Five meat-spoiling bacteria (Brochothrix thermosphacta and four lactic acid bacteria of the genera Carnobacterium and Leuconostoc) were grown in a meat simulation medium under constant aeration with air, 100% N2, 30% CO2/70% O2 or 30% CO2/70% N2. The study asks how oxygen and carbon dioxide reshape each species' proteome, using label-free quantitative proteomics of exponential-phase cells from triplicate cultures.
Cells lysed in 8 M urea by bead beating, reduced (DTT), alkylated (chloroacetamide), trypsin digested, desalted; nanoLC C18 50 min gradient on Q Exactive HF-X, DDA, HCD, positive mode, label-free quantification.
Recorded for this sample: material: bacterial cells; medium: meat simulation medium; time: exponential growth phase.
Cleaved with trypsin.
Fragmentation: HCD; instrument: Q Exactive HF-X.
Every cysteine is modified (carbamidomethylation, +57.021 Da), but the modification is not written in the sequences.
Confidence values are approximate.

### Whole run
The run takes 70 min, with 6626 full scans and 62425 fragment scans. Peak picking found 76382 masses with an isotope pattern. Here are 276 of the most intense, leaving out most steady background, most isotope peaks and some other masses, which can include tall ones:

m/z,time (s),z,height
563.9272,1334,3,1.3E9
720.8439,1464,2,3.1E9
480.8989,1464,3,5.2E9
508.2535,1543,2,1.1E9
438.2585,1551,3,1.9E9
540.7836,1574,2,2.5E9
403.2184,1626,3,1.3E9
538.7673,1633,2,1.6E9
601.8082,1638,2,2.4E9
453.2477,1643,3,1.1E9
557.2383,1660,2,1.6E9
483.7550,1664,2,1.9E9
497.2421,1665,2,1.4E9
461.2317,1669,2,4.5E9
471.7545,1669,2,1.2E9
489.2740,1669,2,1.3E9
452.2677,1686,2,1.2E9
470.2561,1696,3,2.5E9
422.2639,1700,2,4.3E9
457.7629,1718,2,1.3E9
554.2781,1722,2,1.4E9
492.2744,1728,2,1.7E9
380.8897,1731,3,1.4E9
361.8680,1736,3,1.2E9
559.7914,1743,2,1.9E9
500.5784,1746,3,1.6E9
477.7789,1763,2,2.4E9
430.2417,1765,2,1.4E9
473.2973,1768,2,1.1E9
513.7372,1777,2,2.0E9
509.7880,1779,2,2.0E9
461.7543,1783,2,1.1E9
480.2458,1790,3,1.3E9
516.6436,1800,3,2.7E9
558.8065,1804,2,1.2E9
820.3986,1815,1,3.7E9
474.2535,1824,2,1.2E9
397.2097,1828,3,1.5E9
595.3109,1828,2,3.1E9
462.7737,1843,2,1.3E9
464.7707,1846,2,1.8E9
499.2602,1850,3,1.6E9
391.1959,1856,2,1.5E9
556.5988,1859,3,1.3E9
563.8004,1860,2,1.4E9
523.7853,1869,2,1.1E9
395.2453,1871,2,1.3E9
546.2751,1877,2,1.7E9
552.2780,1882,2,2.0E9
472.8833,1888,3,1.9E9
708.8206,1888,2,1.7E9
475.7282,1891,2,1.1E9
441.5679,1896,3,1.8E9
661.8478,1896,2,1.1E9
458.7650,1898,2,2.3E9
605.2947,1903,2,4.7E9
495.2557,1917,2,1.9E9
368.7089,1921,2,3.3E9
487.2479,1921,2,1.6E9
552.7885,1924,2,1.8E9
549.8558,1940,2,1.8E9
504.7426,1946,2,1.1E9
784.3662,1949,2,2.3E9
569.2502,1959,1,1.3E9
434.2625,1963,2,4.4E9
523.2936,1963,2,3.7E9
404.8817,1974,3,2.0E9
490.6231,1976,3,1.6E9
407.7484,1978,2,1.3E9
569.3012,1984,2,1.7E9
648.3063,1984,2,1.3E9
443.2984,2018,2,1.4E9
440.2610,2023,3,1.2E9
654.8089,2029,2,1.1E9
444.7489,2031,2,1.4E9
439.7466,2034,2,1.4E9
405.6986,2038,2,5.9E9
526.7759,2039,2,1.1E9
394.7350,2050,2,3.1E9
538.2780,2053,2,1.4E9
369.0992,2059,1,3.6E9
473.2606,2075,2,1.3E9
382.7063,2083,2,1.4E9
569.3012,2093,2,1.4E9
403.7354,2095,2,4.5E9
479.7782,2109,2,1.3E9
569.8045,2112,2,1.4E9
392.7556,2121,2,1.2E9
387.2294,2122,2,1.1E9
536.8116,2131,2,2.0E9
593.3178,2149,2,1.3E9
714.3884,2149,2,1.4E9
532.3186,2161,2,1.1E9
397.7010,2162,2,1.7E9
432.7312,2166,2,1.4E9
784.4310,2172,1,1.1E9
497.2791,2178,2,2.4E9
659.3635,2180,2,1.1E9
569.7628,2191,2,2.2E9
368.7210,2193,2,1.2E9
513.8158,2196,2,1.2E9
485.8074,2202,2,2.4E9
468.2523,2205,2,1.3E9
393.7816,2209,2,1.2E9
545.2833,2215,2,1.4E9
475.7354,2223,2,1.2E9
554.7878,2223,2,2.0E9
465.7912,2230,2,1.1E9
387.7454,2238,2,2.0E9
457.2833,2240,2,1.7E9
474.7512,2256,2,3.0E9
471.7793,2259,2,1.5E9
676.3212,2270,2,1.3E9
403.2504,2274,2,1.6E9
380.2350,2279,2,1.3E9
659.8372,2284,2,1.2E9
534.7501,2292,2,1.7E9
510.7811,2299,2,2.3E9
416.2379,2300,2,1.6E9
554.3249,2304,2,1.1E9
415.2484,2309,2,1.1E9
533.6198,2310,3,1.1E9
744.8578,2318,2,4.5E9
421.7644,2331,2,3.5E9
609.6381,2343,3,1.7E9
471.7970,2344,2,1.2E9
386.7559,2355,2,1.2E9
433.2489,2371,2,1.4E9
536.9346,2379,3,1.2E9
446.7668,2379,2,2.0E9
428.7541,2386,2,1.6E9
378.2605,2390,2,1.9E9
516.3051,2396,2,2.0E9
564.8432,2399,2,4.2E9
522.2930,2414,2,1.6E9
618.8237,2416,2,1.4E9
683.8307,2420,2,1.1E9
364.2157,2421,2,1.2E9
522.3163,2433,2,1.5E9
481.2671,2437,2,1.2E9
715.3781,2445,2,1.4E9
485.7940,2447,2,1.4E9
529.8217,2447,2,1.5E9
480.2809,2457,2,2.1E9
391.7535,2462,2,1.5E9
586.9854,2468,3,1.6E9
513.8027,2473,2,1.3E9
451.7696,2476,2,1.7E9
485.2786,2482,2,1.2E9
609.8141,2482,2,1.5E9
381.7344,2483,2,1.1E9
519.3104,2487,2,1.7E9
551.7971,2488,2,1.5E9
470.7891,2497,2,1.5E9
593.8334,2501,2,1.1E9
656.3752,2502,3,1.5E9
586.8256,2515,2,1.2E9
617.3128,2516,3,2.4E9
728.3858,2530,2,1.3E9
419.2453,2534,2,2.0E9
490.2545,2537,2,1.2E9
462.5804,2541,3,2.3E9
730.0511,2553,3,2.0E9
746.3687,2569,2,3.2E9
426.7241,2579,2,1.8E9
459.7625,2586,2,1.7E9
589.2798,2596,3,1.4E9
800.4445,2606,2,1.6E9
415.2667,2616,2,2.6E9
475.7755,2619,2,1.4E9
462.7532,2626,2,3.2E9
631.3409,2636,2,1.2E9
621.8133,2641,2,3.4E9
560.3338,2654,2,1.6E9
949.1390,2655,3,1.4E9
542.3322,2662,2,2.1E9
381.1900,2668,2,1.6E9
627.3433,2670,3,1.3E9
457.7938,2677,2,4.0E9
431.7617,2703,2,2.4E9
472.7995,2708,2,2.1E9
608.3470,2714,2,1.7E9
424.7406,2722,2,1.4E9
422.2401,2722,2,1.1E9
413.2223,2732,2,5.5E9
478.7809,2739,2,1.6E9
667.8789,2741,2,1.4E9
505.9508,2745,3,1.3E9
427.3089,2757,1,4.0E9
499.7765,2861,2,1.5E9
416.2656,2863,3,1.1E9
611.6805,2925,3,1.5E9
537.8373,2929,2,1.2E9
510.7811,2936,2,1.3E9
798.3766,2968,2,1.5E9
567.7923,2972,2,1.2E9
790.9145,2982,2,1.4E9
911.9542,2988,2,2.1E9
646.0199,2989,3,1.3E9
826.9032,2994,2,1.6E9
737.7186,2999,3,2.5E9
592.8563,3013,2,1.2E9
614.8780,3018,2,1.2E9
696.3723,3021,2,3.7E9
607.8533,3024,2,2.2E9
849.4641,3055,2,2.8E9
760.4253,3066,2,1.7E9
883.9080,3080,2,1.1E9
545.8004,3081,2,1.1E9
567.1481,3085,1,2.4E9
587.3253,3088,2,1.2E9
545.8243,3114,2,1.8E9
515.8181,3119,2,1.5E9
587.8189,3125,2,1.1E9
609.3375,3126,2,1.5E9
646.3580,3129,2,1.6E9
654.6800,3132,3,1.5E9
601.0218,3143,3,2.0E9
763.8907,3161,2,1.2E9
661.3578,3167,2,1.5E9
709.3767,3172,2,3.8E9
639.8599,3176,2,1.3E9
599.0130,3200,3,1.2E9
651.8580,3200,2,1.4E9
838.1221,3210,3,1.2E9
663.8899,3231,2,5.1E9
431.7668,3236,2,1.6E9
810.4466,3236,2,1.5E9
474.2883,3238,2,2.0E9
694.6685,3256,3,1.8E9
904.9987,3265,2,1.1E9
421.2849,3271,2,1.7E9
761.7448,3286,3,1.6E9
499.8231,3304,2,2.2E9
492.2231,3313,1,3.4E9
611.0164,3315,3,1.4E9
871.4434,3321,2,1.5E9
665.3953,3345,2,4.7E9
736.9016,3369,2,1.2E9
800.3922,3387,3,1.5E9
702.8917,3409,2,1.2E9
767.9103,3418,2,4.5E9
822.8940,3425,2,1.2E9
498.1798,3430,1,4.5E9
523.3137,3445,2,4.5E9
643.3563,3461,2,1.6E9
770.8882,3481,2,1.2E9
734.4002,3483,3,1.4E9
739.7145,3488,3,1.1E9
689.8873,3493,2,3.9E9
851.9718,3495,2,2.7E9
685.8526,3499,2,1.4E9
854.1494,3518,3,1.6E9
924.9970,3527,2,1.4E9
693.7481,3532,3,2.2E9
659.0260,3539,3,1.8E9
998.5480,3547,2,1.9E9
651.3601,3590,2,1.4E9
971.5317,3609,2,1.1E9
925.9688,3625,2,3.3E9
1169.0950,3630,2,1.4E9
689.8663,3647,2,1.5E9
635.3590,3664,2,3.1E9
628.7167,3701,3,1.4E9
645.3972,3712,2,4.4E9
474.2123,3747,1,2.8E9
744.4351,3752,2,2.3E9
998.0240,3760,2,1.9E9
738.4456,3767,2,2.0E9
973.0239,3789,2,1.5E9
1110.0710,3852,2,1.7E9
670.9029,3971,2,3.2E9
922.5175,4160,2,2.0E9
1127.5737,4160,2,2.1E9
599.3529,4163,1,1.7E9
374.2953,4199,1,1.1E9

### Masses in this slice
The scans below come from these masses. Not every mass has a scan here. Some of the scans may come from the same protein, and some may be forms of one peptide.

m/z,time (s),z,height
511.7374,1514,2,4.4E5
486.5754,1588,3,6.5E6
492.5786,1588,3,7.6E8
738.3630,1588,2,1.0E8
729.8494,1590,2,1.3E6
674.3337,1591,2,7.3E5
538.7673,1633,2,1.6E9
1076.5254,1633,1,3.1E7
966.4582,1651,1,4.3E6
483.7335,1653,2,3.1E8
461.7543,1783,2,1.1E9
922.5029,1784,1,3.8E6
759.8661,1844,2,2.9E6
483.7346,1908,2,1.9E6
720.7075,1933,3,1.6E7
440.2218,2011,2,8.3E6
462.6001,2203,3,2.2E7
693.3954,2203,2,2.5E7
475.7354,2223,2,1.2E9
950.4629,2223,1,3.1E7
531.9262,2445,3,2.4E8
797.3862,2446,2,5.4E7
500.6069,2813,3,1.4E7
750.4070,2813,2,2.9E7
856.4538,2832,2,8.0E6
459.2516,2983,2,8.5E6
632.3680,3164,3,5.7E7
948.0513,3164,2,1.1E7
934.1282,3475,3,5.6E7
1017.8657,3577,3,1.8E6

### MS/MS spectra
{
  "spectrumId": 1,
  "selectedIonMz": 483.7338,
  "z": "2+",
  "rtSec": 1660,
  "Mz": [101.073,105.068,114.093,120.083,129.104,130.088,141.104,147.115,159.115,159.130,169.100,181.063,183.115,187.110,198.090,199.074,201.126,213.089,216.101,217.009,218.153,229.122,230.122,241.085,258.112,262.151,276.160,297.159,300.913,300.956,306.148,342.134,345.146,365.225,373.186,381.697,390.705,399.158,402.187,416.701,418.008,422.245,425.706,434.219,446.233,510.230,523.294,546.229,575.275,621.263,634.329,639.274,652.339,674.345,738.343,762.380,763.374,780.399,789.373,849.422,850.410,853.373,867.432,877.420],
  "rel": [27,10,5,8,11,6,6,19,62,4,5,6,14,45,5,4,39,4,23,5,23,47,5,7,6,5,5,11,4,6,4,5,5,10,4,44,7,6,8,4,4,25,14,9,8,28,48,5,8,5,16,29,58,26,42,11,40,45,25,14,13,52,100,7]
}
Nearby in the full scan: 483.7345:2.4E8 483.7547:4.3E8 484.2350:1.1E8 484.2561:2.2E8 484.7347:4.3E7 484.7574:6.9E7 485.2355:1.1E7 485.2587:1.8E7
Labelled peaks: [(853.373, "y7"), (229.122, "b2"), (738.343, "y6"), (201.126, "a2"), (639.274, "y5"), (510.230, "y4"), (674.345, "y6-64"), (789.373, "y7-64"), (147.115, "y1"), (129.104, "y1-18"), (446.233, "y4-64"), (575.275, "y5-64"), (130.088, "y1-17"), (621.263, "y5-18"), (276.160, "y2")]
Top hit: IDVESM[Oxidation]EK
Reliability: high, 99%
Source protein: Trigger factor (tig, A0AAW9JRS1)
Probable second peptide in the scan: VSQETGFAK (2+, m/z 483.75): b2 187.110, y2 218.153, y3 365.225, y4 422.245, y5 523.294, y6 652.339, y7 780.399, y8 867.432

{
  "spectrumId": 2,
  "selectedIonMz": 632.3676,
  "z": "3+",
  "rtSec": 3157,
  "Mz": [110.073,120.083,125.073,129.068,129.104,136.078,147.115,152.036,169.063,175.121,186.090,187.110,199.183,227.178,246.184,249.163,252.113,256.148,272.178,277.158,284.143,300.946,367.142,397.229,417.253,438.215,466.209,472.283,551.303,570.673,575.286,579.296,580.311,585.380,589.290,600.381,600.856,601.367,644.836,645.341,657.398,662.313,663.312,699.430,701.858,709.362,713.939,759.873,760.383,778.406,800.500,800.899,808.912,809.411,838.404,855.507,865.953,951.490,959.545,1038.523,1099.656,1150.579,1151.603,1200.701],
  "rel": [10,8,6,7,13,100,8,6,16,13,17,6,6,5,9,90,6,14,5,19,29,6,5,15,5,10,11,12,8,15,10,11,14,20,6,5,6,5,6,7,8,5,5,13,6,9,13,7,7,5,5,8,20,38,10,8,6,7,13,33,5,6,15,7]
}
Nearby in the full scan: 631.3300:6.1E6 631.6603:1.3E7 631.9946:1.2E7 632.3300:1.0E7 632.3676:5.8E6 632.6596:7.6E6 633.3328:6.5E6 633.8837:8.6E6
Labelled peaks: [(186.090, "b2"), (169.063, "b2-17"), (570.673, "y15^3+"), (713.939, "y13^2+"), (129.104, "y1-18"), (472.283, "y4"), (246.184, "y2"), (657.398, "y12^2+"), (147.115, "y1"), (855.507, "y15^2+"), (1200.701, "y11"), (600.856, "y11^2+"), (800.500, "y7"), (600.381, "y5"), (1099.656, "y10")]
Top hit: GQPWIITAEVTVKPEVK
Reliability: high, 99%
Source protein: Trigger factor (tig, A0AAW9JRS1)

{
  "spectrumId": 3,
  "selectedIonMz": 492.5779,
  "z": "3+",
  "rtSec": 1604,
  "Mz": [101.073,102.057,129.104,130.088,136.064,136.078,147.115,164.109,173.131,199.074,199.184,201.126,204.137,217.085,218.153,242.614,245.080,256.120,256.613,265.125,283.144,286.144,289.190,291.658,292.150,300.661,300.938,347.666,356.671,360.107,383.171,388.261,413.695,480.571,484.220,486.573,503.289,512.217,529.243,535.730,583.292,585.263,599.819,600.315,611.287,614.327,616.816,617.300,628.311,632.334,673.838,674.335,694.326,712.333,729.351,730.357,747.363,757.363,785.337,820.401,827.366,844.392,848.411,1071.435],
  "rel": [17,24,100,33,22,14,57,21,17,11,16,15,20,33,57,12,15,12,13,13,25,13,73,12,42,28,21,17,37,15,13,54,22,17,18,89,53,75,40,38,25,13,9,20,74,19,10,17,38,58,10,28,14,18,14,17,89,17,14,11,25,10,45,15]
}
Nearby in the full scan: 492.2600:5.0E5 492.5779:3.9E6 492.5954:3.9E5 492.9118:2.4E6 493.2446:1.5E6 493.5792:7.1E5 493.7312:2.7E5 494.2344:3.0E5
Labelled peaks: [(129.104, "y1-18"), (747.363, "y7"), (486.573, "prec-18^3+"), (512.217, "b4-17"), (611.287, "b5-17"), (289.190, "y3"), (632.334, "y6"), (147.115, "y1"), (218.153, "y2"), (388.261, "y4"), (503.289, "y5"), (848.411, "y8"), (529.243, "b4"), (628.311, "b5"), (535.730, "b9-18^2+"), (356.671, "b6-17^2+"), (217.085, "int TD"), (130.088, "y1-17"), (674.335, "y12^2+"), (827.366, "b7-17"), (102.057, "imm(E)"), (413.695, "b7-18^2+"), (600.315, "a5"), (614.327, "y6-18"), (712.333, "b6-17"), (101.073, "a1"), (245.080, "int DE"), (360.107, "int DED"), (1071.435, "b9-17"), (201.126, "y2-17"), (383.171, "b3-17"), (286.144, "int DVA"), (256.613, "b4-17^2+"), (265.125, "b4^2+"), (585.263, "b10-18^2+"), (256.120, "b4-18^2+"), (199.074, "int TD-18"), (616.816, "y11^2+"), (844.392, "b7")]
Top hit: QDREVTDEDVAAK
Reliability: high, 99%
Source protein: Trigger factor (tig, A0AAW9JRS1)

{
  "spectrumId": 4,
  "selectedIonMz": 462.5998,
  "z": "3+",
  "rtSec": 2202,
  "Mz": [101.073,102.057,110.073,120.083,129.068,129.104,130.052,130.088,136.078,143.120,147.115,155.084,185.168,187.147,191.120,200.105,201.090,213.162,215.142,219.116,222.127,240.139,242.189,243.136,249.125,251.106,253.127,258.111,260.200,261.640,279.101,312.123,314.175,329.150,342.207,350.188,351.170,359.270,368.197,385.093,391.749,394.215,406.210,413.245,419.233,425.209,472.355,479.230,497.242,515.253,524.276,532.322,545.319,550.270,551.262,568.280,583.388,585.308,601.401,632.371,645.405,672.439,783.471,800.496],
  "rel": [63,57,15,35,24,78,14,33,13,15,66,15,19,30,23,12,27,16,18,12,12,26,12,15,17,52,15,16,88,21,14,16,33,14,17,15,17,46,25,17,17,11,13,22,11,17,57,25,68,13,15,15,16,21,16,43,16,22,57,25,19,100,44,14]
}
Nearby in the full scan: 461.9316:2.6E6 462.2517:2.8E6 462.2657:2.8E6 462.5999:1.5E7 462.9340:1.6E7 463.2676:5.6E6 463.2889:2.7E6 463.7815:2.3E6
Labelled peaks: [(672.439, "y6"), (260.200, "y2"), (129.104, "y1-18"), (497.242, "b4-18"), (147.115, "y1"), (101.073, "imm(Q)"), (472.355, "y4"), (601.401, "y5"), (102.057, "a1"), (359.270, "y3"), (783.471, "y7-17"), (568.280, "b5-18"), (314.175, "int AEL"), (130.088, "y1-17"), (201.090, "int EA"), (240.139, "b2-18"), (368.197, "b3-18"), (413.245, "int AELV"), (185.168, "int LV-28"), (215.142, "int EL-28"), (391.749, "y7-18^2+"), (249.125, "b4-18^2+"), (342.207, "int ELV"), (583.388, "y5-18"), (213.162, "int LV"), (258.111, "int QE"), (243.136, "int EL"), (329.150, "int QEA"), (800.496, "y7"), (515.253, "b4"), (200.105, "int AQ"), (242.189, "y2-18")]
Top hit: EKQEAQAELVLK
Reliability: high, 99%
Source protein: Trigger factor (tig, A0AAW9JRS1)

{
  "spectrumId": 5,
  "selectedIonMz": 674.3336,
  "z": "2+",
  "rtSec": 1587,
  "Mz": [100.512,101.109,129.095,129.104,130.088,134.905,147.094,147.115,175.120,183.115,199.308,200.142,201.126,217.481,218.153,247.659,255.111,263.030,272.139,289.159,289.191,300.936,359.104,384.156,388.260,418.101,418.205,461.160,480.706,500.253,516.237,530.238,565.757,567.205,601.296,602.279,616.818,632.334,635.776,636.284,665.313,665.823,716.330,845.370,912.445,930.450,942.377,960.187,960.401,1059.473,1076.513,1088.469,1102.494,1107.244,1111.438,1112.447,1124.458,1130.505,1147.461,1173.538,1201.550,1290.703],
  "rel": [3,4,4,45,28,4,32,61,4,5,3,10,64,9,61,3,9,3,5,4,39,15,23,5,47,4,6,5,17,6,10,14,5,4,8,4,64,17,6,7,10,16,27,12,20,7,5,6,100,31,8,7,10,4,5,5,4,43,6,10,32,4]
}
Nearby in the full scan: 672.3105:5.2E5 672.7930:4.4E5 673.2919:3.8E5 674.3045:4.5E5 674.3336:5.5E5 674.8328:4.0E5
Relative to scan 3, this peptide measures about 128.06 Da lighter. Shared peaks include that scan's y1, y2, y3, y4, y6 and y11^2+. Shifted by that mass: that scan's b5 to 500.253 (b4 here), b7 to 716.330 (b6 here).
Labelled peaks: [(960.401, "b8"), (201.126, "y2-17"), (616.818, "y11^2+"), (147.115, "y1"), (218.153, "y2"), (388.260, "y4"), (129.104, "y1-18"), (1130.505, "b10"), (289.191, "y3"), (1201.550, "b11"), (1059.473, "b9"), (130.088, "y1-17"), (716.330, "b6"), (480.706, "b8^2+"), (632.334, "y6"), (665.823, "prec-17^2+"), (530.238, "b9^2+"), (845.370, "b7"), (200.142, "y2-18"), (255.111, "b2-17"), (1076.513, "y10"), (601.296, "b5"), (930.450, "y9-17"), (500.253, "b4"), (461.160, "int TDED"), (384.156, "b3-17"), (565.757, "b10^2+"), (272.139, "b2"), (101.109, "imm(K)")]
Top hit: DREVTDEDVAAK
Reliability: high, 99%
Source protein: Trigger factor (tig, A0AAW9JRS1)

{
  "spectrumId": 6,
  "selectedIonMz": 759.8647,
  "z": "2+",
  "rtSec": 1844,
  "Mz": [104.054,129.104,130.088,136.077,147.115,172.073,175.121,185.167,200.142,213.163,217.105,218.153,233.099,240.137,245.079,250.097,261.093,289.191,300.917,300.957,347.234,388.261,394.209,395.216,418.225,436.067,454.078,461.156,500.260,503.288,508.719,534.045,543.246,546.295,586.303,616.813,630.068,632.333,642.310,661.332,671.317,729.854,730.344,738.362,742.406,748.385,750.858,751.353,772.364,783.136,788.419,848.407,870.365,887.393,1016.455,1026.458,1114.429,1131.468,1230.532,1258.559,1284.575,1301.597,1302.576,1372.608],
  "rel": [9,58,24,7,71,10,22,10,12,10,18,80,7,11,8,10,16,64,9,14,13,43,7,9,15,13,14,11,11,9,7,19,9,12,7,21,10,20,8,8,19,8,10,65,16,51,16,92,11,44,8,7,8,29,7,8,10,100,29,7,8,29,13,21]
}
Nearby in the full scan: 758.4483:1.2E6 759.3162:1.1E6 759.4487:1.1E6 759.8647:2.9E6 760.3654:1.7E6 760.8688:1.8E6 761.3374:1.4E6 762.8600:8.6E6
Compared with scan 3, this peptide measures about 43.00 Da heavier. The peaks in common include that scan's y1, y2, y3, y4, y5, y6, y8 and y11^2+. Shifted by that mass: scan 3's b5 to 671.317, b7 to 887.393.
Labelled peaks: [(1131.468, "b9"), (751.353, "prec-17^2+"), (218.153, "y2"), (147.115, "y1"), (289.191, "y3"), (129.104, "y1-18"), (388.261, "y4"), (887.393, "b7"), (1230.532, "b10"), (130.088, "y1-17"), (616.813, "y11^2+"), (1372.608, "b12"), (632.333, "y6"), (671.317, "b5"), (750.858, "prec-18^2+"), (200.142, "y2-18"), (461.156, "int TDED"), (772.364, "b6"), (172.073, "b1"), (730.344, "y7-17"), (1114.429, "b9-17"), (503.288, "y5"), (870.365, "b7-17"), (245.079, "int DE"), (848.407, "y8"), (508.719, "b8^2+")]
Top hit: [Carbamyl]-QDREVTDEDVAAK
Reliability: medium, 70%
Source protein: Trigger factor (tig, A0AAW9JRS1), if the peptide is right

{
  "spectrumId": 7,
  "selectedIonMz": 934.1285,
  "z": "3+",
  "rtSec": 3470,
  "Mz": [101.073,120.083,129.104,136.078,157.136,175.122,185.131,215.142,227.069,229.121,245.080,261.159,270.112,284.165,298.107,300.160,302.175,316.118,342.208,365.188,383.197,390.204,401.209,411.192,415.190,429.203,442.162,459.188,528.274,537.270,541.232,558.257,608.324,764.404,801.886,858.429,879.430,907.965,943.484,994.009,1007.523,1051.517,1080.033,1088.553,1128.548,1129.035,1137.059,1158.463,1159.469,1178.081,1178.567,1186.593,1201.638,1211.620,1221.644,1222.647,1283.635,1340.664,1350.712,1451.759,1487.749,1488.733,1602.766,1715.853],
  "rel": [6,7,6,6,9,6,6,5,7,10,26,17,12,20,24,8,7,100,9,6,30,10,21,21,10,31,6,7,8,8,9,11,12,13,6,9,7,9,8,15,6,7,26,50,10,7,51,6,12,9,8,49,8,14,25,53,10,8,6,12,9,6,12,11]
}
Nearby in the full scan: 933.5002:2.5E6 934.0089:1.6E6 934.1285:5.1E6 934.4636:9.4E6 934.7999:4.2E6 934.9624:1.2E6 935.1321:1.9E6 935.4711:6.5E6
Labelled peaks: [(316.118, "b3"), (1137.059, "y22^2+"), (1186.593, "y23^2+"), (429.203, "b4"), (245.080, "b2"), (1080.033, "y21^2+"), (298.107, "b3-18"), (401.209, "a4"), (411.192, "b4-18"), (261.159, "y3"), (994.009, "y19^2+"), (1211.620, "y12"), (764.404, "y8"), (1602.766, "y15"), (1715.853, "y16"), (390.204, "y4"), (1128.548, "y22-17^2+"), (229.121, "int ID"), (1178.081, "y23-17^2+"), (858.429, "y16^2+"), (907.965, "y17^2+"), (157.136, "int AI-28"), (1487.749, "y14"), (943.484, "y18^2+"), (537.270, "y5"), (300.160, "int DAI"), (1340.664, "y13"), (528.274, "b5"), (120.083, "imm(F)"), (879.430, "y9"), (227.069, "b2-18"), (1051.517, "y20^2+"), (801.886, "y15^2+"), (1007.523, "y10"), (185.131, "int AI"), (129.104, "y1-18")]
Top hit: EDAIVNGDTAVIDFEGFKDGVAFEGGK
Reliability: high, 99%
Source protein: Trigger factor (tig, A0AAW9JRS1)

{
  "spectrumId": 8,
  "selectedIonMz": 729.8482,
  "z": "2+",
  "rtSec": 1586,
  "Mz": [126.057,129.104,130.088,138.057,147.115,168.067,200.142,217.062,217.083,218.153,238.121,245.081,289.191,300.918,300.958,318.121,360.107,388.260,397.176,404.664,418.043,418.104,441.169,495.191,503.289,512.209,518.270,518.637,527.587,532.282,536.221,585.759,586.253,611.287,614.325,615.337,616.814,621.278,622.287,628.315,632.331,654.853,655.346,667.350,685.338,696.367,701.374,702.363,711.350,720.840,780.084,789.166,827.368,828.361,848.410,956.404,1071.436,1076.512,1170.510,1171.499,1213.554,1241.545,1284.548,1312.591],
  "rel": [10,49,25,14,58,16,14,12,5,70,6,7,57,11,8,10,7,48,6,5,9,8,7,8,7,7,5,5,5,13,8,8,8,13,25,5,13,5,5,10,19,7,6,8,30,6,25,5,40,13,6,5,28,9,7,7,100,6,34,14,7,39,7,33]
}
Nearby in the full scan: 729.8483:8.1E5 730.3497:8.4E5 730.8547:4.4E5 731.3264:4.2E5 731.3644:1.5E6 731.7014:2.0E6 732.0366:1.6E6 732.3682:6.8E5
Relative to scan 3, this peptide measures about 17.03 Da lighter. The peaks in common include that scan's y1, y2, y3, y4, y5, y6, y8 and y11^2+. Moved by the same mass: scan 3's b4 to 512.209, b5 to 611.287, b7 to 827.368.
Labelled peaks: [(1071.436, "b9"), (218.153, "y2"), (147.115, "y1"), (289.191, "y3"), (129.104, "y1-18"), (388.260, "y4"), (1241.545, "b11"), (1170.510, "b10"), (1312.591, "b12"), (827.368, "b7"), (614.325, "y6-18"), (130.088, "y1-17"), (632.331, "y6"), (200.142, "y2-18"), (720.840, "prec-18^2+"), (611.287, "b5"), (616.814, "y11^2+"), (536.221, "b9^2+"), (495.191, "b4-17"), (585.759, "b10^2+"), (956.404, "b8"), (503.289, "y5"), (245.081, "int DE"), (360.107, "int DED"), (848.410, "y8"), (1213.554, "a11"), (512.209, "b4"), (1076.512, "y10"), (217.083, "int TD"), (621.278, "b11^2+")]
Top hit: [Gln->pyro-Glu]-QDREVTDEDVAAK
Reliability: high, 99%
Source protein: Trigger factor (tig, A0AAW9JRS1)

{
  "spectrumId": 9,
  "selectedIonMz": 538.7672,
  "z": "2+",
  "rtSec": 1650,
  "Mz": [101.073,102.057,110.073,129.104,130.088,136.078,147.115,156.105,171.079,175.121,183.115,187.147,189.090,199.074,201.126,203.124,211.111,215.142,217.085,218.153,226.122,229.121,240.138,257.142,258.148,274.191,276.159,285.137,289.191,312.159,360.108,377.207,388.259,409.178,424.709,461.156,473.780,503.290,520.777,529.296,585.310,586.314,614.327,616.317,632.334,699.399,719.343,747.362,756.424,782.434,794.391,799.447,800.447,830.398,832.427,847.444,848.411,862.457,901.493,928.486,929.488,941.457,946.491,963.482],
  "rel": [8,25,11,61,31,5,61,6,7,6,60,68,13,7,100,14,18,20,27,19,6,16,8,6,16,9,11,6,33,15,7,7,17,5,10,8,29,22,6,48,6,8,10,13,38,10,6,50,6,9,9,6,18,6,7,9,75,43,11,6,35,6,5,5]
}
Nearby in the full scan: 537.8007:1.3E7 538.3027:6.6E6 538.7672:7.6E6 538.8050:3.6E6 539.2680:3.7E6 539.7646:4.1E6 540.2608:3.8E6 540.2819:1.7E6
Against scan 5, this peptide measures about 271.13 Da lighter. Recurring here: that scan's y1, y2, y3, y4 and y6. Shifted by that mass: that scan's b4 to 229.121 (b2 here).
Labelled peaks: [(201.126, "a2"), (848.411, "y8"), (147.115, "y1"), (129.104, "y1-18"), (747.362, "y7"), (632.334, "y6"), (289.191, "y3"), (130.088, "y1-17"), (217.085, "int TD"), (102.057, "a1"), (503.290, "y5"), (218.153, "y2"), (211.111, "b2-18"), (388.259, "y4"), (229.121, "b2"), (312.159, "b3-18"), (189.090, "int TD-28"), (424.709, "y8^2+"), (614.327, "y6-18"), (461.156, "int TDED"), (199.074, "int TD-18"), (360.108, "int DED"), (830.398, "y8-18")]
Top hit: EVTDEDVAAK
Reliability: high, 99%
Source protein: Trigger factor (tig, A0AAW9JRS1)

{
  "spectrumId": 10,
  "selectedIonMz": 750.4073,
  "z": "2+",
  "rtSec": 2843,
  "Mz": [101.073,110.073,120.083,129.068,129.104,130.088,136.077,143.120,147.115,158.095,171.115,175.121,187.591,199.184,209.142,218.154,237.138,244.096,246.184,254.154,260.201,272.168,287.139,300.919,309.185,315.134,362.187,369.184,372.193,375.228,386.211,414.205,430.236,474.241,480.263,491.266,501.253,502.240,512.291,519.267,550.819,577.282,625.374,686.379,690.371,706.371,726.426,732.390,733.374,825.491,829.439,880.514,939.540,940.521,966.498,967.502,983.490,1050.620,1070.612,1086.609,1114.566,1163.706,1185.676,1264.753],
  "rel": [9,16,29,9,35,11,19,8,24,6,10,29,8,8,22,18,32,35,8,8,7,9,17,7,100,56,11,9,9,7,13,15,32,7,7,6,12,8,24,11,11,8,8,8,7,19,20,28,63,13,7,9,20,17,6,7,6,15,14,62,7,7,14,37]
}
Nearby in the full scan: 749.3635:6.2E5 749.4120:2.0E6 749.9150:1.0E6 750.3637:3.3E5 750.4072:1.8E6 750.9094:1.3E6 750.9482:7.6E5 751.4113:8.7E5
Labelled peaks: [(1086.609, "y9"), (315.134, "b4"), (129.104, "y1-18"), (244.096, "b3"), (120.083, "imm(F)"), (147.115, "y1"), (512.291, "y4"), (939.540, "y8"), (726.426, "y6"), (287.139, "a4"), (110.073, "imm(H)"), (414.205, "b5"), (1185.676, "y10"), (386.211, "a5"), (825.491, "y7"), (130.088, "y1-17"), (129.068, "b2"), (101.073, "a2"), (686.379, "y12^2+"), (246.184, "y2"), (625.374, "y5"), (375.228, "y3")]
Top hit: GADAVFNVTIHEVK
Reliability: high, 99%
Source protein: Trigger factor (tig, A0AAW9JRS1)
Probable second peptide in the scan: HVTIGLGGPLQGVPR (2+, m/z 750.95): y1 175.121, b2 237.138, y9 880.514, y11 1050.620, y12 1163.706, y13 1264.753

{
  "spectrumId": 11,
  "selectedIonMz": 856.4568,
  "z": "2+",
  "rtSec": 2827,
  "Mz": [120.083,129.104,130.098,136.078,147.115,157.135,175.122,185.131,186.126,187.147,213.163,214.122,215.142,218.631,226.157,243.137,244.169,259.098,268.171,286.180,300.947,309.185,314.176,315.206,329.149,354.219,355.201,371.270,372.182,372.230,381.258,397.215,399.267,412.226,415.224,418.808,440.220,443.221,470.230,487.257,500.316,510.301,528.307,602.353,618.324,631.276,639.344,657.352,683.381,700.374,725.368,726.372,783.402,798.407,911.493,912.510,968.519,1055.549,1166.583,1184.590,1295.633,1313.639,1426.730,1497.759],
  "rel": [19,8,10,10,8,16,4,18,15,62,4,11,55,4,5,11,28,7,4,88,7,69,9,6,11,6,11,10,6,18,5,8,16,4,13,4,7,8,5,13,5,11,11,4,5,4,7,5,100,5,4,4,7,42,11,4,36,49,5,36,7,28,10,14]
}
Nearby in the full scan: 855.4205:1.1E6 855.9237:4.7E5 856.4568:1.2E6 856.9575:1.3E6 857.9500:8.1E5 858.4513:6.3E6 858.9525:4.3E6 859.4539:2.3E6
Labelled peaks: [(683.381, "y6"), (286.180, "b3"), (187.147, "a2"), (215.142, "b2"), (1055.549, "y10"), (798.407, "y7"), (968.519, "y9"), (1184.590, "y11"), (244.169, "y2"), (1313.639, "y12"), (185.131, "int IA"), (372.230, "y3"), (399.267, "b4"), (157.135, "int IA-28"), (1497.759, "y14"), (487.257, "y4"), (355.201, "y3-17"), (911.493, "y8"), (243.137, "int LE"), (510.301, "b5-18"), (528.307, "b5"), (371.270, "a4"), (1426.730, "y13"), (314.176, "int ALE"), (129.104, "y1-18"), (443.221, "int ALEE"), (147.115, "y1"), (259.098, "int EE"), (783.402, "b8-18"), (639.344, "b6-18"), (1295.633, "y12-18"), (440.220, "int PVDQ"), (354.219, "y3-18"), (372.182, "int LEE"), (1166.583, "y11-18"), (657.352, "b6"), (500.316, "a5"), (470.230, "y4-17"), (381.258, "b4-18"), (226.157, "y2-18"), (726.372, "b7-18"), (268.171, "b3-18")]
Top hit: TIALEESGIDPVDQPK
Reliability: high, 99%
Source protein: Trigger factor (tig, A0AAW9JRS1)

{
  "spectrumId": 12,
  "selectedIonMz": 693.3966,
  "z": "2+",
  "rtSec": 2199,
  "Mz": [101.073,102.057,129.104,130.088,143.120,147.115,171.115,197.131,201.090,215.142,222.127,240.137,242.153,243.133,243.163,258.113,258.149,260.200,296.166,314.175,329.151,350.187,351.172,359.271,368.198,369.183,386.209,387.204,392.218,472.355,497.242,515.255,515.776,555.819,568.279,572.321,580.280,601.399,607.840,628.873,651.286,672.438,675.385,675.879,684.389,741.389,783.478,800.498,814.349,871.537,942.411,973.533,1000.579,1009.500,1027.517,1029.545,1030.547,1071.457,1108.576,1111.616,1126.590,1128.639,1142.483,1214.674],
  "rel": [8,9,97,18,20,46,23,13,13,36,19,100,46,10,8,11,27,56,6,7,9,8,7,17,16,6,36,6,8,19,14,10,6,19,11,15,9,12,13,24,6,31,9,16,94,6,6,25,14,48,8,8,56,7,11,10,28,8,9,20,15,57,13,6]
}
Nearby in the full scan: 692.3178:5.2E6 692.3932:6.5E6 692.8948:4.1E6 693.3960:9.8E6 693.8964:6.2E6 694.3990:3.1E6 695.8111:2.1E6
The same neutral mass as scan 4, at another charge and at about the same time. Shared peaks include scan 4's b4, y1, y2, y3, y4, y5, y6 and y7.
Labelled peaks: [(240.137, "b2-18"), (129.104, "y1-18"), (684.389, "prec-18^2+"), (1128.639, "y10"), (260.200, "y2"), (1000.579, "y9"), (871.537, "y8"), (147.115, "y1"), (386.209, "b3"), (672.438, "y6"), (258.149, "b2"), (800.498, "y7"), (628.873, "y11^2+"), (1111.616, "y10-17"), (472.355, "y4"), (555.819, "y10-18^2+"), (130.088, "y1-17"), (359.271, "y3"), (368.198, "b3-18"), (1126.590, "b10"), (497.242, "b4-18"), (201.090, "int EA"), (601.399, "y5"), (1027.517, "b9"), (258.113, "int QE"), (568.279, "b5-18"), (515.255, "b4"), (1108.576, "b10-18"), (329.151, "int QEA"), (102.057, "a1"), (101.073, "imm(Q)"), (314.175, "int AEL"), (1009.500, "b9-18"), (783.478, "y7-17"), (369.183, "b3-17"), (296.166, "int AEL-18")]
Top hit: EKQEAQAELVLK
Reliability: high, 99%
Source protein: Trigger factor (tig, A0AAW9JRS1)

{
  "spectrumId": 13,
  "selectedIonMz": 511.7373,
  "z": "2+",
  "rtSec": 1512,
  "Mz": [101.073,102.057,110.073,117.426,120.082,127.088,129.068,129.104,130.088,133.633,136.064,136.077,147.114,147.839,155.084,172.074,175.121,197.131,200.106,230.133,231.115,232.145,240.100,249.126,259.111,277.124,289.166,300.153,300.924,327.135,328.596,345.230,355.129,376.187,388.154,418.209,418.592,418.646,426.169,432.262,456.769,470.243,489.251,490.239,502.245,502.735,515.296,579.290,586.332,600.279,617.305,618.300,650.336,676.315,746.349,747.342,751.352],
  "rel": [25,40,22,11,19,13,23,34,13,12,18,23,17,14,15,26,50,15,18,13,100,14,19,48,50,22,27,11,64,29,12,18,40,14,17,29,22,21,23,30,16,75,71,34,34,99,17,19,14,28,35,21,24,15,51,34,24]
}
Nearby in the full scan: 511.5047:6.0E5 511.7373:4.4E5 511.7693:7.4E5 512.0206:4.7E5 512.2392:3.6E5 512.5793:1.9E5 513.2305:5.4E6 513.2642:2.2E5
Labelled peaks: nothing assigned
Top hit: unidentified

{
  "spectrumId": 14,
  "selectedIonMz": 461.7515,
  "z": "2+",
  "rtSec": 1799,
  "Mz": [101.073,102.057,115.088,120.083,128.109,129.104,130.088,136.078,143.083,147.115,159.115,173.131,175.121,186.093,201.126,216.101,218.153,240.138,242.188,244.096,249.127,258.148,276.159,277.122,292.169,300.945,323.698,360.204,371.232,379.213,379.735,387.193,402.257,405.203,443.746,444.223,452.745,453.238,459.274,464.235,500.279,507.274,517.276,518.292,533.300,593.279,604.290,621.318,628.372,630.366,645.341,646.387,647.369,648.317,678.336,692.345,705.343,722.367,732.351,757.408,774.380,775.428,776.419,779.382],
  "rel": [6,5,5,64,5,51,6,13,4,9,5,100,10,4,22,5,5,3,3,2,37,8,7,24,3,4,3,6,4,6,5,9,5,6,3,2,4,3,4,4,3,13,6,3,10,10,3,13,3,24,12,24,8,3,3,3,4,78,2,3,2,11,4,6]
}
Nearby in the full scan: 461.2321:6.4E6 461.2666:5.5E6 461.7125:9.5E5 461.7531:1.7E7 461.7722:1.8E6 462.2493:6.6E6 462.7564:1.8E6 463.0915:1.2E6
Labelled peaks: [(120.083, "imm(F)"), (129.104, "y1-18"), (249.127, "a2"), (646.387, "y5"), (277.122, "b2"), (775.428, "y6"), (533.300, "y4"), (147.115, "y1"), (387.193, "y3-18"), (258.148, "y2-18"), (276.159, "y2"), (130.088, "y1-17"), (379.213, "y6-18^2+"), (405.203, "y3"), (102.057, "imm(E)"), (371.232, "int EIK"), (452.745, "prec-18^2+"), (500.279, "int EIKE"), (323.698, "y5^2+"), (628.372, "y5-18"), (453.238, "prec-17^2+")]
Top hit: FEIKEEK
Reliability: fairly high, 90%
Source protein: Trigger factor (tig, A0AAW9JRS1)

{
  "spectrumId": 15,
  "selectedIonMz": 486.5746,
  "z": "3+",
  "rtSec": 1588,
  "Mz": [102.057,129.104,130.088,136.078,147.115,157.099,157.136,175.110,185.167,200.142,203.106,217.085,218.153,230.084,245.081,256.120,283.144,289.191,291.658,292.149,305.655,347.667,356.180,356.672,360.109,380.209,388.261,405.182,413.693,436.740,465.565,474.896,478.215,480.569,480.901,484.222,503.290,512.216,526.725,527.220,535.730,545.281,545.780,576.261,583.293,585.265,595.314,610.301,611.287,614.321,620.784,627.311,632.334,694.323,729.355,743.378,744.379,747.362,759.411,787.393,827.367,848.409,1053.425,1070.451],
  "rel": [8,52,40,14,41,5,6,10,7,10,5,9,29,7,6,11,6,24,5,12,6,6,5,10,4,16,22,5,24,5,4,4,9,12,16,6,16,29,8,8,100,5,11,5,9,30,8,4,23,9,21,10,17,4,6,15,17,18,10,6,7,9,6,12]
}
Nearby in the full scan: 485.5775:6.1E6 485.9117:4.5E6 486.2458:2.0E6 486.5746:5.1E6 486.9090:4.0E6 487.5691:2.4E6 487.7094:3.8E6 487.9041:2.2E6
Labelled peaks: [(535.730, "b9^2+"), (129.104, "y1-18"), (147.115, "y1"), (130.088, "y1-17"), (585.265, "b10^2+"), (218.153, "y2"), (289.191, "y3"), (413.693, "b7^2+"), (388.261, "y4"), (620.784, "b11^2+"), (747.362, "y7"), (632.334, "y6"), (480.901, "prec-17^3+"), (503.290, "y5"), (1070.451, "b9"), (480.569, "prec-18^3+"), (256.120, "b4^2+"), (200.142, "y2-18"), (478.215, "b8^2+"), (614.321, "y6-18"), (848.409, "y8"), (217.085, "int TD"), (102.057, "imm(E)"), (526.725, "b9-18^2+"), (527.220, "b9-17^2+"), (347.667, "b6-17^2+"), (729.355, "y7-18"), (1053.425, "b9-17"), (305.655, "b5^2+"), (245.081, "int DE"), (576.261, "b10-18^2+"), (405.182, "b7-17^2+"), (356.180, "b6^2+"), (694.323, "b6-17"), (610.301, "b5"), (360.109, "int DED")]
Top hit: QD[Dehydrated]REVTDEDVAAK
Reliability: very low, 35%
Could also be: QDREVT[Dehydrated]DEDVAAK (very low, 30%); QDRE[Dehydrated]VTDEDVAAK (very low, 15%)
These differ only in where the modification sits.
Source protein: Trigger factor (tig, A0AAW9JRS1)

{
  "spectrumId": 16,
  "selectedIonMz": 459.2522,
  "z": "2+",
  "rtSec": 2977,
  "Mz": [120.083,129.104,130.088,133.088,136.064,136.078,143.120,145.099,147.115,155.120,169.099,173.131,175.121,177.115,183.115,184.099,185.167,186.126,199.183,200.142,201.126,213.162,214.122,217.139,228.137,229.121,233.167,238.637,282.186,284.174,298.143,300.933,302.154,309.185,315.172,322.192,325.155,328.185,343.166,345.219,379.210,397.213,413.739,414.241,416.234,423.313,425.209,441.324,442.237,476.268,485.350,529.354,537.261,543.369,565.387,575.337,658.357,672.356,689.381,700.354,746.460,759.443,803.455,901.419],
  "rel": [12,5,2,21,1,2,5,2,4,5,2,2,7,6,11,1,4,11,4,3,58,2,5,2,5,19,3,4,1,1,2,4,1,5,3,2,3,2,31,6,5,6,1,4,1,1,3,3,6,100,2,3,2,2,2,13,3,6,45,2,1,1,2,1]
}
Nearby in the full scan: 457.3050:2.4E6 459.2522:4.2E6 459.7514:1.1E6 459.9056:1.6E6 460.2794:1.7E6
Labelled peaks: [(476.268, "y4"), (201.126, "int LD-28"), (343.166, "b3"), (229.121, "int LD"), (575.337, "y5"), (120.083, "imm(F)"), (175.121, "y1"), (442.237, "b4"), (672.356, "y6-18"), (379.210, "y3"), (228.137, "b2"), (238.637, "y4^2+"), (414.241, "a4"), (325.155, "b3-18"), (315.172, "a3"), (425.209, "b4-17"), (200.142, "a2"), (322.192, "y2"), (803.455, "y7"), (302.154, "int PGF")]
Top hit: NLDVPGFR
Reliability: high, 99%
Source protein: Trigger factor (tig, A0AAW9JRS1) (or a close relative)

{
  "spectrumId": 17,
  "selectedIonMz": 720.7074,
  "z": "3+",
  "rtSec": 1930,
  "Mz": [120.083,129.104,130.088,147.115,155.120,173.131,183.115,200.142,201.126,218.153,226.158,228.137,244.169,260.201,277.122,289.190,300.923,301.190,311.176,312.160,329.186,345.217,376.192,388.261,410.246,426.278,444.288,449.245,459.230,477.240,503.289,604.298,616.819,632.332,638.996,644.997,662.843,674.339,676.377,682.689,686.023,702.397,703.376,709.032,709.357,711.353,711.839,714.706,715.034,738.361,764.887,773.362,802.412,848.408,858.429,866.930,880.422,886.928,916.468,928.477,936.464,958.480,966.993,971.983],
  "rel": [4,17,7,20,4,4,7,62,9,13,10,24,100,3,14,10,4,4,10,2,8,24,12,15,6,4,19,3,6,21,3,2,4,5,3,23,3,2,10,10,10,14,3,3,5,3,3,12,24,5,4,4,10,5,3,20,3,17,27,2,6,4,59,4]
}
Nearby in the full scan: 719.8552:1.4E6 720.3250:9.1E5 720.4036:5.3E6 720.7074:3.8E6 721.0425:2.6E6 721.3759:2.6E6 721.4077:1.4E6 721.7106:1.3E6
Compared with scan 3, this peptide measures about 684.39 Da heavier. Shared peaks include that scan's y1, y2, y3, y4, y5, y6, y8 and y11^2+.
Labelled peaks: [(200.142, "a2"), (966.993, "y17^2+"), (916.468, "y16^2+"), (715.034, "prec-17^3+"), (228.137, "b2"), (644.997, "y17^3+"), (147.115, "y1"), (866.930, "y15^2+"), (886.928, "b15^2+"), (129.104, "y1-18"), (388.261, "y4"), (218.153, "y2"), (714.706, "prec-18^3+"), (802.412, "y14^2+"), (289.190, "y3"), (682.689, "y18^3+"), (311.176, "b3-18"), (201.126, "y2-17"), (329.186, "b3"), (130.088, "y1-17"), (410.246, "b4-18"), (936.464, "b16^2+"), (632.332, "y6"), (848.408, "y8"), (738.361, "y13^2+"), (971.983, "b17^2+"), (958.480, "y17-17^2+"), (764.887, "b13^2+"), (616.819, "y11^2+"), (301.190, "a3"), (503.289, "y5"), (928.477, "b8"), (312.160, "b3-17")]
Top hit: NLTVEKQDREVTDEDVAAK
Reliability: high, 99%
Source protein: Trigger factor (tig, A0AAW9JRS1)

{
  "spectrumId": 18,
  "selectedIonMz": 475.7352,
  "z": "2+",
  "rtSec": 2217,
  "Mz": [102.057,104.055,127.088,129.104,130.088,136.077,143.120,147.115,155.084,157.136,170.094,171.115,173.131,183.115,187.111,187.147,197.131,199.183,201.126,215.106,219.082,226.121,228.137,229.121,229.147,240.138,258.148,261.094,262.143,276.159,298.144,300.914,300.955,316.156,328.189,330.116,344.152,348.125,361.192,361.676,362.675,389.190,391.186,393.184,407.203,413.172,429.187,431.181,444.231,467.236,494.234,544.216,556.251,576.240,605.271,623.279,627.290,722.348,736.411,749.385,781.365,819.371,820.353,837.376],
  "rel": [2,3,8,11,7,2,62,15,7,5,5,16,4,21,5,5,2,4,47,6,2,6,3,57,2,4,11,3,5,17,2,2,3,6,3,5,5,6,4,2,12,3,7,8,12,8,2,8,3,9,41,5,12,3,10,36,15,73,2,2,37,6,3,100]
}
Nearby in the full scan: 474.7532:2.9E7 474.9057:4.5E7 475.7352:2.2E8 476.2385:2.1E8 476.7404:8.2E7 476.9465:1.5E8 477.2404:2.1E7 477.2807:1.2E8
Against scan 1, this peptide measures about 16.00 Da lighter. Shared peaks include that scan's b2, y1 and y2. Moved by the same mass: scan 1's y4 to 494.234, y5 to 623.279, y6 to 722.348, y7 to 837.376.
Labelled peaks: [(837.376, "y7"), (722.348, "y6"), (229.121, "b2"), (201.126, "a2"), (494.234, "y4"), (623.279, "y5"), (276.159, "y2"), (147.115, "y1"), (407.203, "y3"), (258.148, "y2-18"), (129.104, "y1-18"), (605.271, "y5-18"), (431.181, "int DVES"), (130.088, "y1-17"), (348.125, "int ESM"), (819.371, "y7-18"), (316.156, "int VES"), (215.106, "int DV"), (187.111, "int DV-28"), (330.116, "int ESM-18"), (344.152, "int DVE"), (104.055, "imm(M)"), (261.094, "int ME"), (820.353, "y7-17"), (328.189, "b3"), (389.190, "y3-18"), (219.082, "int SM"), (102.057, "imm(E)"), (298.144, "int VES-18"), (361.676, "y6^2+")]
Top hit: IDVESMEK
Reliability: high, 99%
Source protein: Trigger factor (tig, A0AAW9JRS1)
Probable second peptide in the scan: GIGPAYMDK (2+, m/z 476.24): b2 171.115, b3 228.137, y2 262.143, y3 393.184, y4 556.251, y5 627.290, y7 781.365

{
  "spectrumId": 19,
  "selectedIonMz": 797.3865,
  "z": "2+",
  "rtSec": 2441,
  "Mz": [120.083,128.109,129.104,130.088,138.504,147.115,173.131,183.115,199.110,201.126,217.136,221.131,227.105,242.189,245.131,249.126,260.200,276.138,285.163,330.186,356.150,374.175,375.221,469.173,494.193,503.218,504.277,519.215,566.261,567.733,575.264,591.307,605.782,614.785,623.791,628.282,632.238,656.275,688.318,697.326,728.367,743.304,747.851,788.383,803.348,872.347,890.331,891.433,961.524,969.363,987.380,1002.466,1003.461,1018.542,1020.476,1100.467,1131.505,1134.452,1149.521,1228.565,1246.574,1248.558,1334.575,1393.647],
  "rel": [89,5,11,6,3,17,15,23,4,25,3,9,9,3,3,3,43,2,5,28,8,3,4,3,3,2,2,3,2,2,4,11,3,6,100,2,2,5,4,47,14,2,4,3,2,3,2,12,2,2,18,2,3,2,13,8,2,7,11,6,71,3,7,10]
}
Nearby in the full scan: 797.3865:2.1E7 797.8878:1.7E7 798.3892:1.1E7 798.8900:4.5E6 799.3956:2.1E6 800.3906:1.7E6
Labelled peaks: [(623.791, "y10^2+"), (120.083, "imm(F)"), (1246.574, "y10"), (697.326, "y11^2+"), (260.200, "y2"), (330.186, "b3-18"), (201.126, "b2"), (183.115, "b2-18"), (147.115, "y1"), (173.131, "a2"), (728.367, "y6"), (1020.476, "y8"), (891.433, "y7"), (591.307, "y5"), (129.104, "y1-18"), (1149.521, "y9"), (1393.647, "y11"), (221.131, "int TF-28"), (227.105, "int PE"), (356.150, "int PEE"), (1334.575, "b11"), (614.785, "y10-18^2+"), (1228.565, "y10-18"), (130.088, "y1-17"), (656.275, "int PEEYH"), (575.264, "y9^2+"), (688.318, "y11-18^2+"), (747.851, "y12^2+"), (199.110, "int PE-28"), (217.136, "int FP-28"), (242.189, "y2-18"), (249.126, "int TF"), (245.131, "int FP"), (519.215, "int PEEY"), (788.383, "prec-18^2+"), (374.175, "int FPE"), (1003.461, "b8"), (469.173, "int HSED"), (504.277, "y4"), (743.304, "int PEEYHS"), (503.218, "int FPEE"), (566.261, "y9-18^2+"), (1131.505, "y9-18"), (1002.466, "y8-18")]
Top hit: VTFPEEYHSEDLK
Reliability: high, 99%
Source protein: Trigger factor (tig, A0AAW9JRS1)

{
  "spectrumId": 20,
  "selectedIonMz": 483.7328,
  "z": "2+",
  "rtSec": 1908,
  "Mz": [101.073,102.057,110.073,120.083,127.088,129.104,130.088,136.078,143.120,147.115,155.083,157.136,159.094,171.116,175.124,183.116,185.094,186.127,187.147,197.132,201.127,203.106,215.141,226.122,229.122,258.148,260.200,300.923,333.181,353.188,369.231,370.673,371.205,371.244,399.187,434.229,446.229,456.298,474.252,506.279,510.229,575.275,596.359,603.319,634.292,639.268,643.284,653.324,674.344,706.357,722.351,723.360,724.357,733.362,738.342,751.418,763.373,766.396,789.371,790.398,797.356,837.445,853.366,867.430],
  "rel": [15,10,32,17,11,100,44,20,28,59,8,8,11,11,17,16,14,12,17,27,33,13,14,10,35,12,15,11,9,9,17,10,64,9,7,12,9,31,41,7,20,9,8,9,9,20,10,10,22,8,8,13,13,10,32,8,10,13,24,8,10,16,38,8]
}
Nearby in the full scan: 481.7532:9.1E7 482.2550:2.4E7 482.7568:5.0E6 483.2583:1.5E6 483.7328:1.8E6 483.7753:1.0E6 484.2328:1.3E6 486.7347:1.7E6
Same precursor as scan 1, but 4 min later. Shared peaks include scan 1's b2, y1, y4, y5, y6 and y7.
Labelled peaks: [(129.104, "y1-18"), (147.115, "y1"), (130.088, "y1-17"), (853.366, "y7"), (229.122, "b2"), (201.127, "a2"), (738.342, "y6"), (789.371, "y7-64"), (674.344, "y6-64"), (510.229, "y4"), (639.268, "y5"), (258.148, "y2-18"), (102.057, "imm(E)"), (446.229, "y4-64"), (575.275, "y5-64")]
Top hit: IDVESM[Oxidation]EK
Reliability: high, 99%
Source protein: Trigger factor (tig, A0AAW9JRS1)

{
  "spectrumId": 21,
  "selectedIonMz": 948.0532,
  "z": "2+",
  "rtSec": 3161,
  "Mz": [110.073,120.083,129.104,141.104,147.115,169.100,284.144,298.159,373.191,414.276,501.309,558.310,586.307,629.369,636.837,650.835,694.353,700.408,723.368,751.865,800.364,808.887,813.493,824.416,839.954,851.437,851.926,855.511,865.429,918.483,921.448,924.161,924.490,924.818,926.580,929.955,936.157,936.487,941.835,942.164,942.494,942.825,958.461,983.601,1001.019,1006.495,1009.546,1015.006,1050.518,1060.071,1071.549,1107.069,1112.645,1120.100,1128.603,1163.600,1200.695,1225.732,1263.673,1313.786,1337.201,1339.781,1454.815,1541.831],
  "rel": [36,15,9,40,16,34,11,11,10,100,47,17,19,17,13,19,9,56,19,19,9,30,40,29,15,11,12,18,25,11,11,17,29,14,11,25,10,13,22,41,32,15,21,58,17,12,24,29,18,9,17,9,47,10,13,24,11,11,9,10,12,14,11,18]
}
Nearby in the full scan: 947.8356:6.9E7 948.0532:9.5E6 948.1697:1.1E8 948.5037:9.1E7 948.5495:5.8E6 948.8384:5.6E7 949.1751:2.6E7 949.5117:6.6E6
Same neutral mass as scan 2, in a different charge state and at about the same time. Shared peaks include scan 2's y1, y11 and y15^2+.
Labelled peaks: [(855.511, "y15^2+"), (147.115, "y1"), (1200.695, "y11"), (1313.786, "y12")]
Top hit: GQPWIITAEVTVKPEVK
Reliability: fairly high, 90%
Source protein: Trigger factor (tig, A0AAW9JRS1)

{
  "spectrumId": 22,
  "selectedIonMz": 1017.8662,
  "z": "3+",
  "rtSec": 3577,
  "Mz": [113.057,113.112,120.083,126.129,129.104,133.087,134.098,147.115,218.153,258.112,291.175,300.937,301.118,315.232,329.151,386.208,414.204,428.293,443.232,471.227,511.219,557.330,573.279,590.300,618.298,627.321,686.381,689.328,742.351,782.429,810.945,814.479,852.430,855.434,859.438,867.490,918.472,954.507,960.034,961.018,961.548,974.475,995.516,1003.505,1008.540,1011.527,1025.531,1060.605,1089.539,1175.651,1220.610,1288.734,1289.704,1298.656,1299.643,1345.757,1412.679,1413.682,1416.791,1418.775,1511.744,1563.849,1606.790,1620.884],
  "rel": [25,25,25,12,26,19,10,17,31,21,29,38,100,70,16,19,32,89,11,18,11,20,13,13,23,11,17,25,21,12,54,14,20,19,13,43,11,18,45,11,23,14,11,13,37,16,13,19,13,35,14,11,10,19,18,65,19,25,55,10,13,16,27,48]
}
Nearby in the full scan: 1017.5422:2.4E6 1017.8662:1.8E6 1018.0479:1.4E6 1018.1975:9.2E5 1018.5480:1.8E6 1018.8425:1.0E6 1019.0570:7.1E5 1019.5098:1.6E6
Labelled peaks: [(810.945, "b15-17^2+"), (1620.884, "b15-17"), (129.104, "y1-18"), (120.083, "imm(F)"), (1413.682, "y13 isotope"), (258.112, "b2"), (742.351, "y6"), (852.430, "b8-17"), (855.434, "y7"), (1412.679, "y13"), (1298.656, "y12"), (954.507, "y8"), (147.115, "y1"), (1011.527, "prec-17^3+"), (329.151, "b3"), (1025.531, "y9"), (1511.744, "y14"), (511.219, "b5-17"), (627.321, "y5")]
Top hit: QEAQAELVLKEDAIVNGDTAVIDFEGFK at M+2
Reliability: fairly high, 85%
Source protein: Trigger factor (tig, A0AAW9JRS1)

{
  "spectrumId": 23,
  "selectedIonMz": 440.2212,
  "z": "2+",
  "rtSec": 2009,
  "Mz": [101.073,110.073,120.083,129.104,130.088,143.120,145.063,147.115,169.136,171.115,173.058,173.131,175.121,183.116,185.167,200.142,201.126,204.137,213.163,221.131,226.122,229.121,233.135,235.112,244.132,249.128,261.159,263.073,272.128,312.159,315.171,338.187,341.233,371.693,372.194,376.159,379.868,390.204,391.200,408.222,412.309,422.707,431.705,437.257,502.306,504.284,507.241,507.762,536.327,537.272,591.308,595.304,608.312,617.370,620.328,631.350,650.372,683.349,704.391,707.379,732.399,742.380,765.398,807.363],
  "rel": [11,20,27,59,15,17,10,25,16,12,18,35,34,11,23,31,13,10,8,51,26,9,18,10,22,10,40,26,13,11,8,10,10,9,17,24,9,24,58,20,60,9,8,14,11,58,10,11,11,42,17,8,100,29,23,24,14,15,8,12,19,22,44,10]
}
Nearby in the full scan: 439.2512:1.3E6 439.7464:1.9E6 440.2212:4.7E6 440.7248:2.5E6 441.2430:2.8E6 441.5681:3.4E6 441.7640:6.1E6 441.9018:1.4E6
Relative to scan 7, the neutral mass is about 1920.94 Da lighter. Recurring here: that scan's y3, y4 and y5.
Labelled peaks: [(608.312, "y6"), (129.104, "y1-18"), (537.272, "y5"), (261.159, "y3"), (120.083, "imm(F)"), (147.115, "y1"), (390.204, "y4"), (244.132, "a3"), (173.058, "b2"), (372.194, "y4-18"), (130.088, "y1-17"), (272.128, "b3"), (707.379, "y7"), (145.063, "a2"), (204.137, "y2"), (431.705, "prec-17^2+")]
Top hit: DGVAFEGGK
Reliability: high, 99%
Source protein: Trigger factor (tig, A0AAW9JRS1)
Probable second peptide in the scan: LDNVVYR (2+, m/z 439.75): y1 175.121, b2 229.121, y2 338.187, y3 437.257, y4 536.327, y5 650.372, y6 765.398

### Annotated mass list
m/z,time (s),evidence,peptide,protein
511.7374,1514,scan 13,unknown,-
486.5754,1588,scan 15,QD[Dehydrated]REVTDEDVAAK (site uncertain),tig
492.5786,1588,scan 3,QDREVTDEDVAAK,tig
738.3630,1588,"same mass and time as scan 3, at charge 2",QDREVTDEDVAAK,tig
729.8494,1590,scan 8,[Gln->pyro-Glu]-QDREVTDEDVAAK,tig
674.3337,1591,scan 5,DREVTDEDVAAK,tig
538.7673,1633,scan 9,EVTDEDVAAK,tig
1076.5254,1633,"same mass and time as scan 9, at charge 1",EVTDEDVAAK,tig
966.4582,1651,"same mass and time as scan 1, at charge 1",IDVESM[Oxidation]EK,tig
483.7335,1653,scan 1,IDVESM[Oxidation]EK,tig
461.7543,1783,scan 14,FEIKEEK,tig
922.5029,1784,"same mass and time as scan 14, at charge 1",FEIKEEK,tig
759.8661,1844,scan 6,[Carbamyl]-QDREVTDEDVAAK (uncertain),"tig, if the peptide is right"
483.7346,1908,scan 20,IDVESM[Oxidation]EK,tig
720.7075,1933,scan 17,NLTVEKQDREVTDEDVAAK,tig
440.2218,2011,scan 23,DGVAFEGGK,tig
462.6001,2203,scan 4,EKQEAQAELVLK,tig
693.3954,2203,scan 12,EKQEAQAELVLK,tig
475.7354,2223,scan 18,IDVESMEK,tig
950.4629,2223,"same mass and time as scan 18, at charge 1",IDVESMEK,tig
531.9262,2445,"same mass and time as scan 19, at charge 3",VTFPEEYHSEDLK,tig
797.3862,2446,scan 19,VTFPEEYHSEDLK,tig
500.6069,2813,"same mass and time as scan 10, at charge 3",GADAVFNVTIHEVK,tig
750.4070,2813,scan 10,GADAVFNVTIHEVK,tig
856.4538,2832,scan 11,TIALEESGIDPVDQPK,tig
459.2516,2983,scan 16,NLDVPGFR,tig (or a close relative)
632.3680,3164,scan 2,GQPWIITAEVTVKPEVK,tig
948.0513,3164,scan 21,GQPWIITAEVTVKPEVK,tig
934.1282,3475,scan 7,EDAIVNGDTAVIDFEGFKDGVAFEGGK,tig
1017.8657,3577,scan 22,QEAQAELVLKEDAIVNGDTAVIDFEGFK at M+2,tig

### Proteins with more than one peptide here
- Scans 1, 2, 3, 4, 5, 7, 8, 9, 10, 11, 12, 14, 15, 16, 17, 18, 19, 20, 21, 22 and 23: 15 peptides of Trigger factor (tig, A0AAW9JRS1). These scans cover residues 17-23, 38-45, 77-117, 123-141, 144-182 and 216-242 of its 426 residues. 1 of the peptides could also come from a close relative. Scan 6 may belong here too.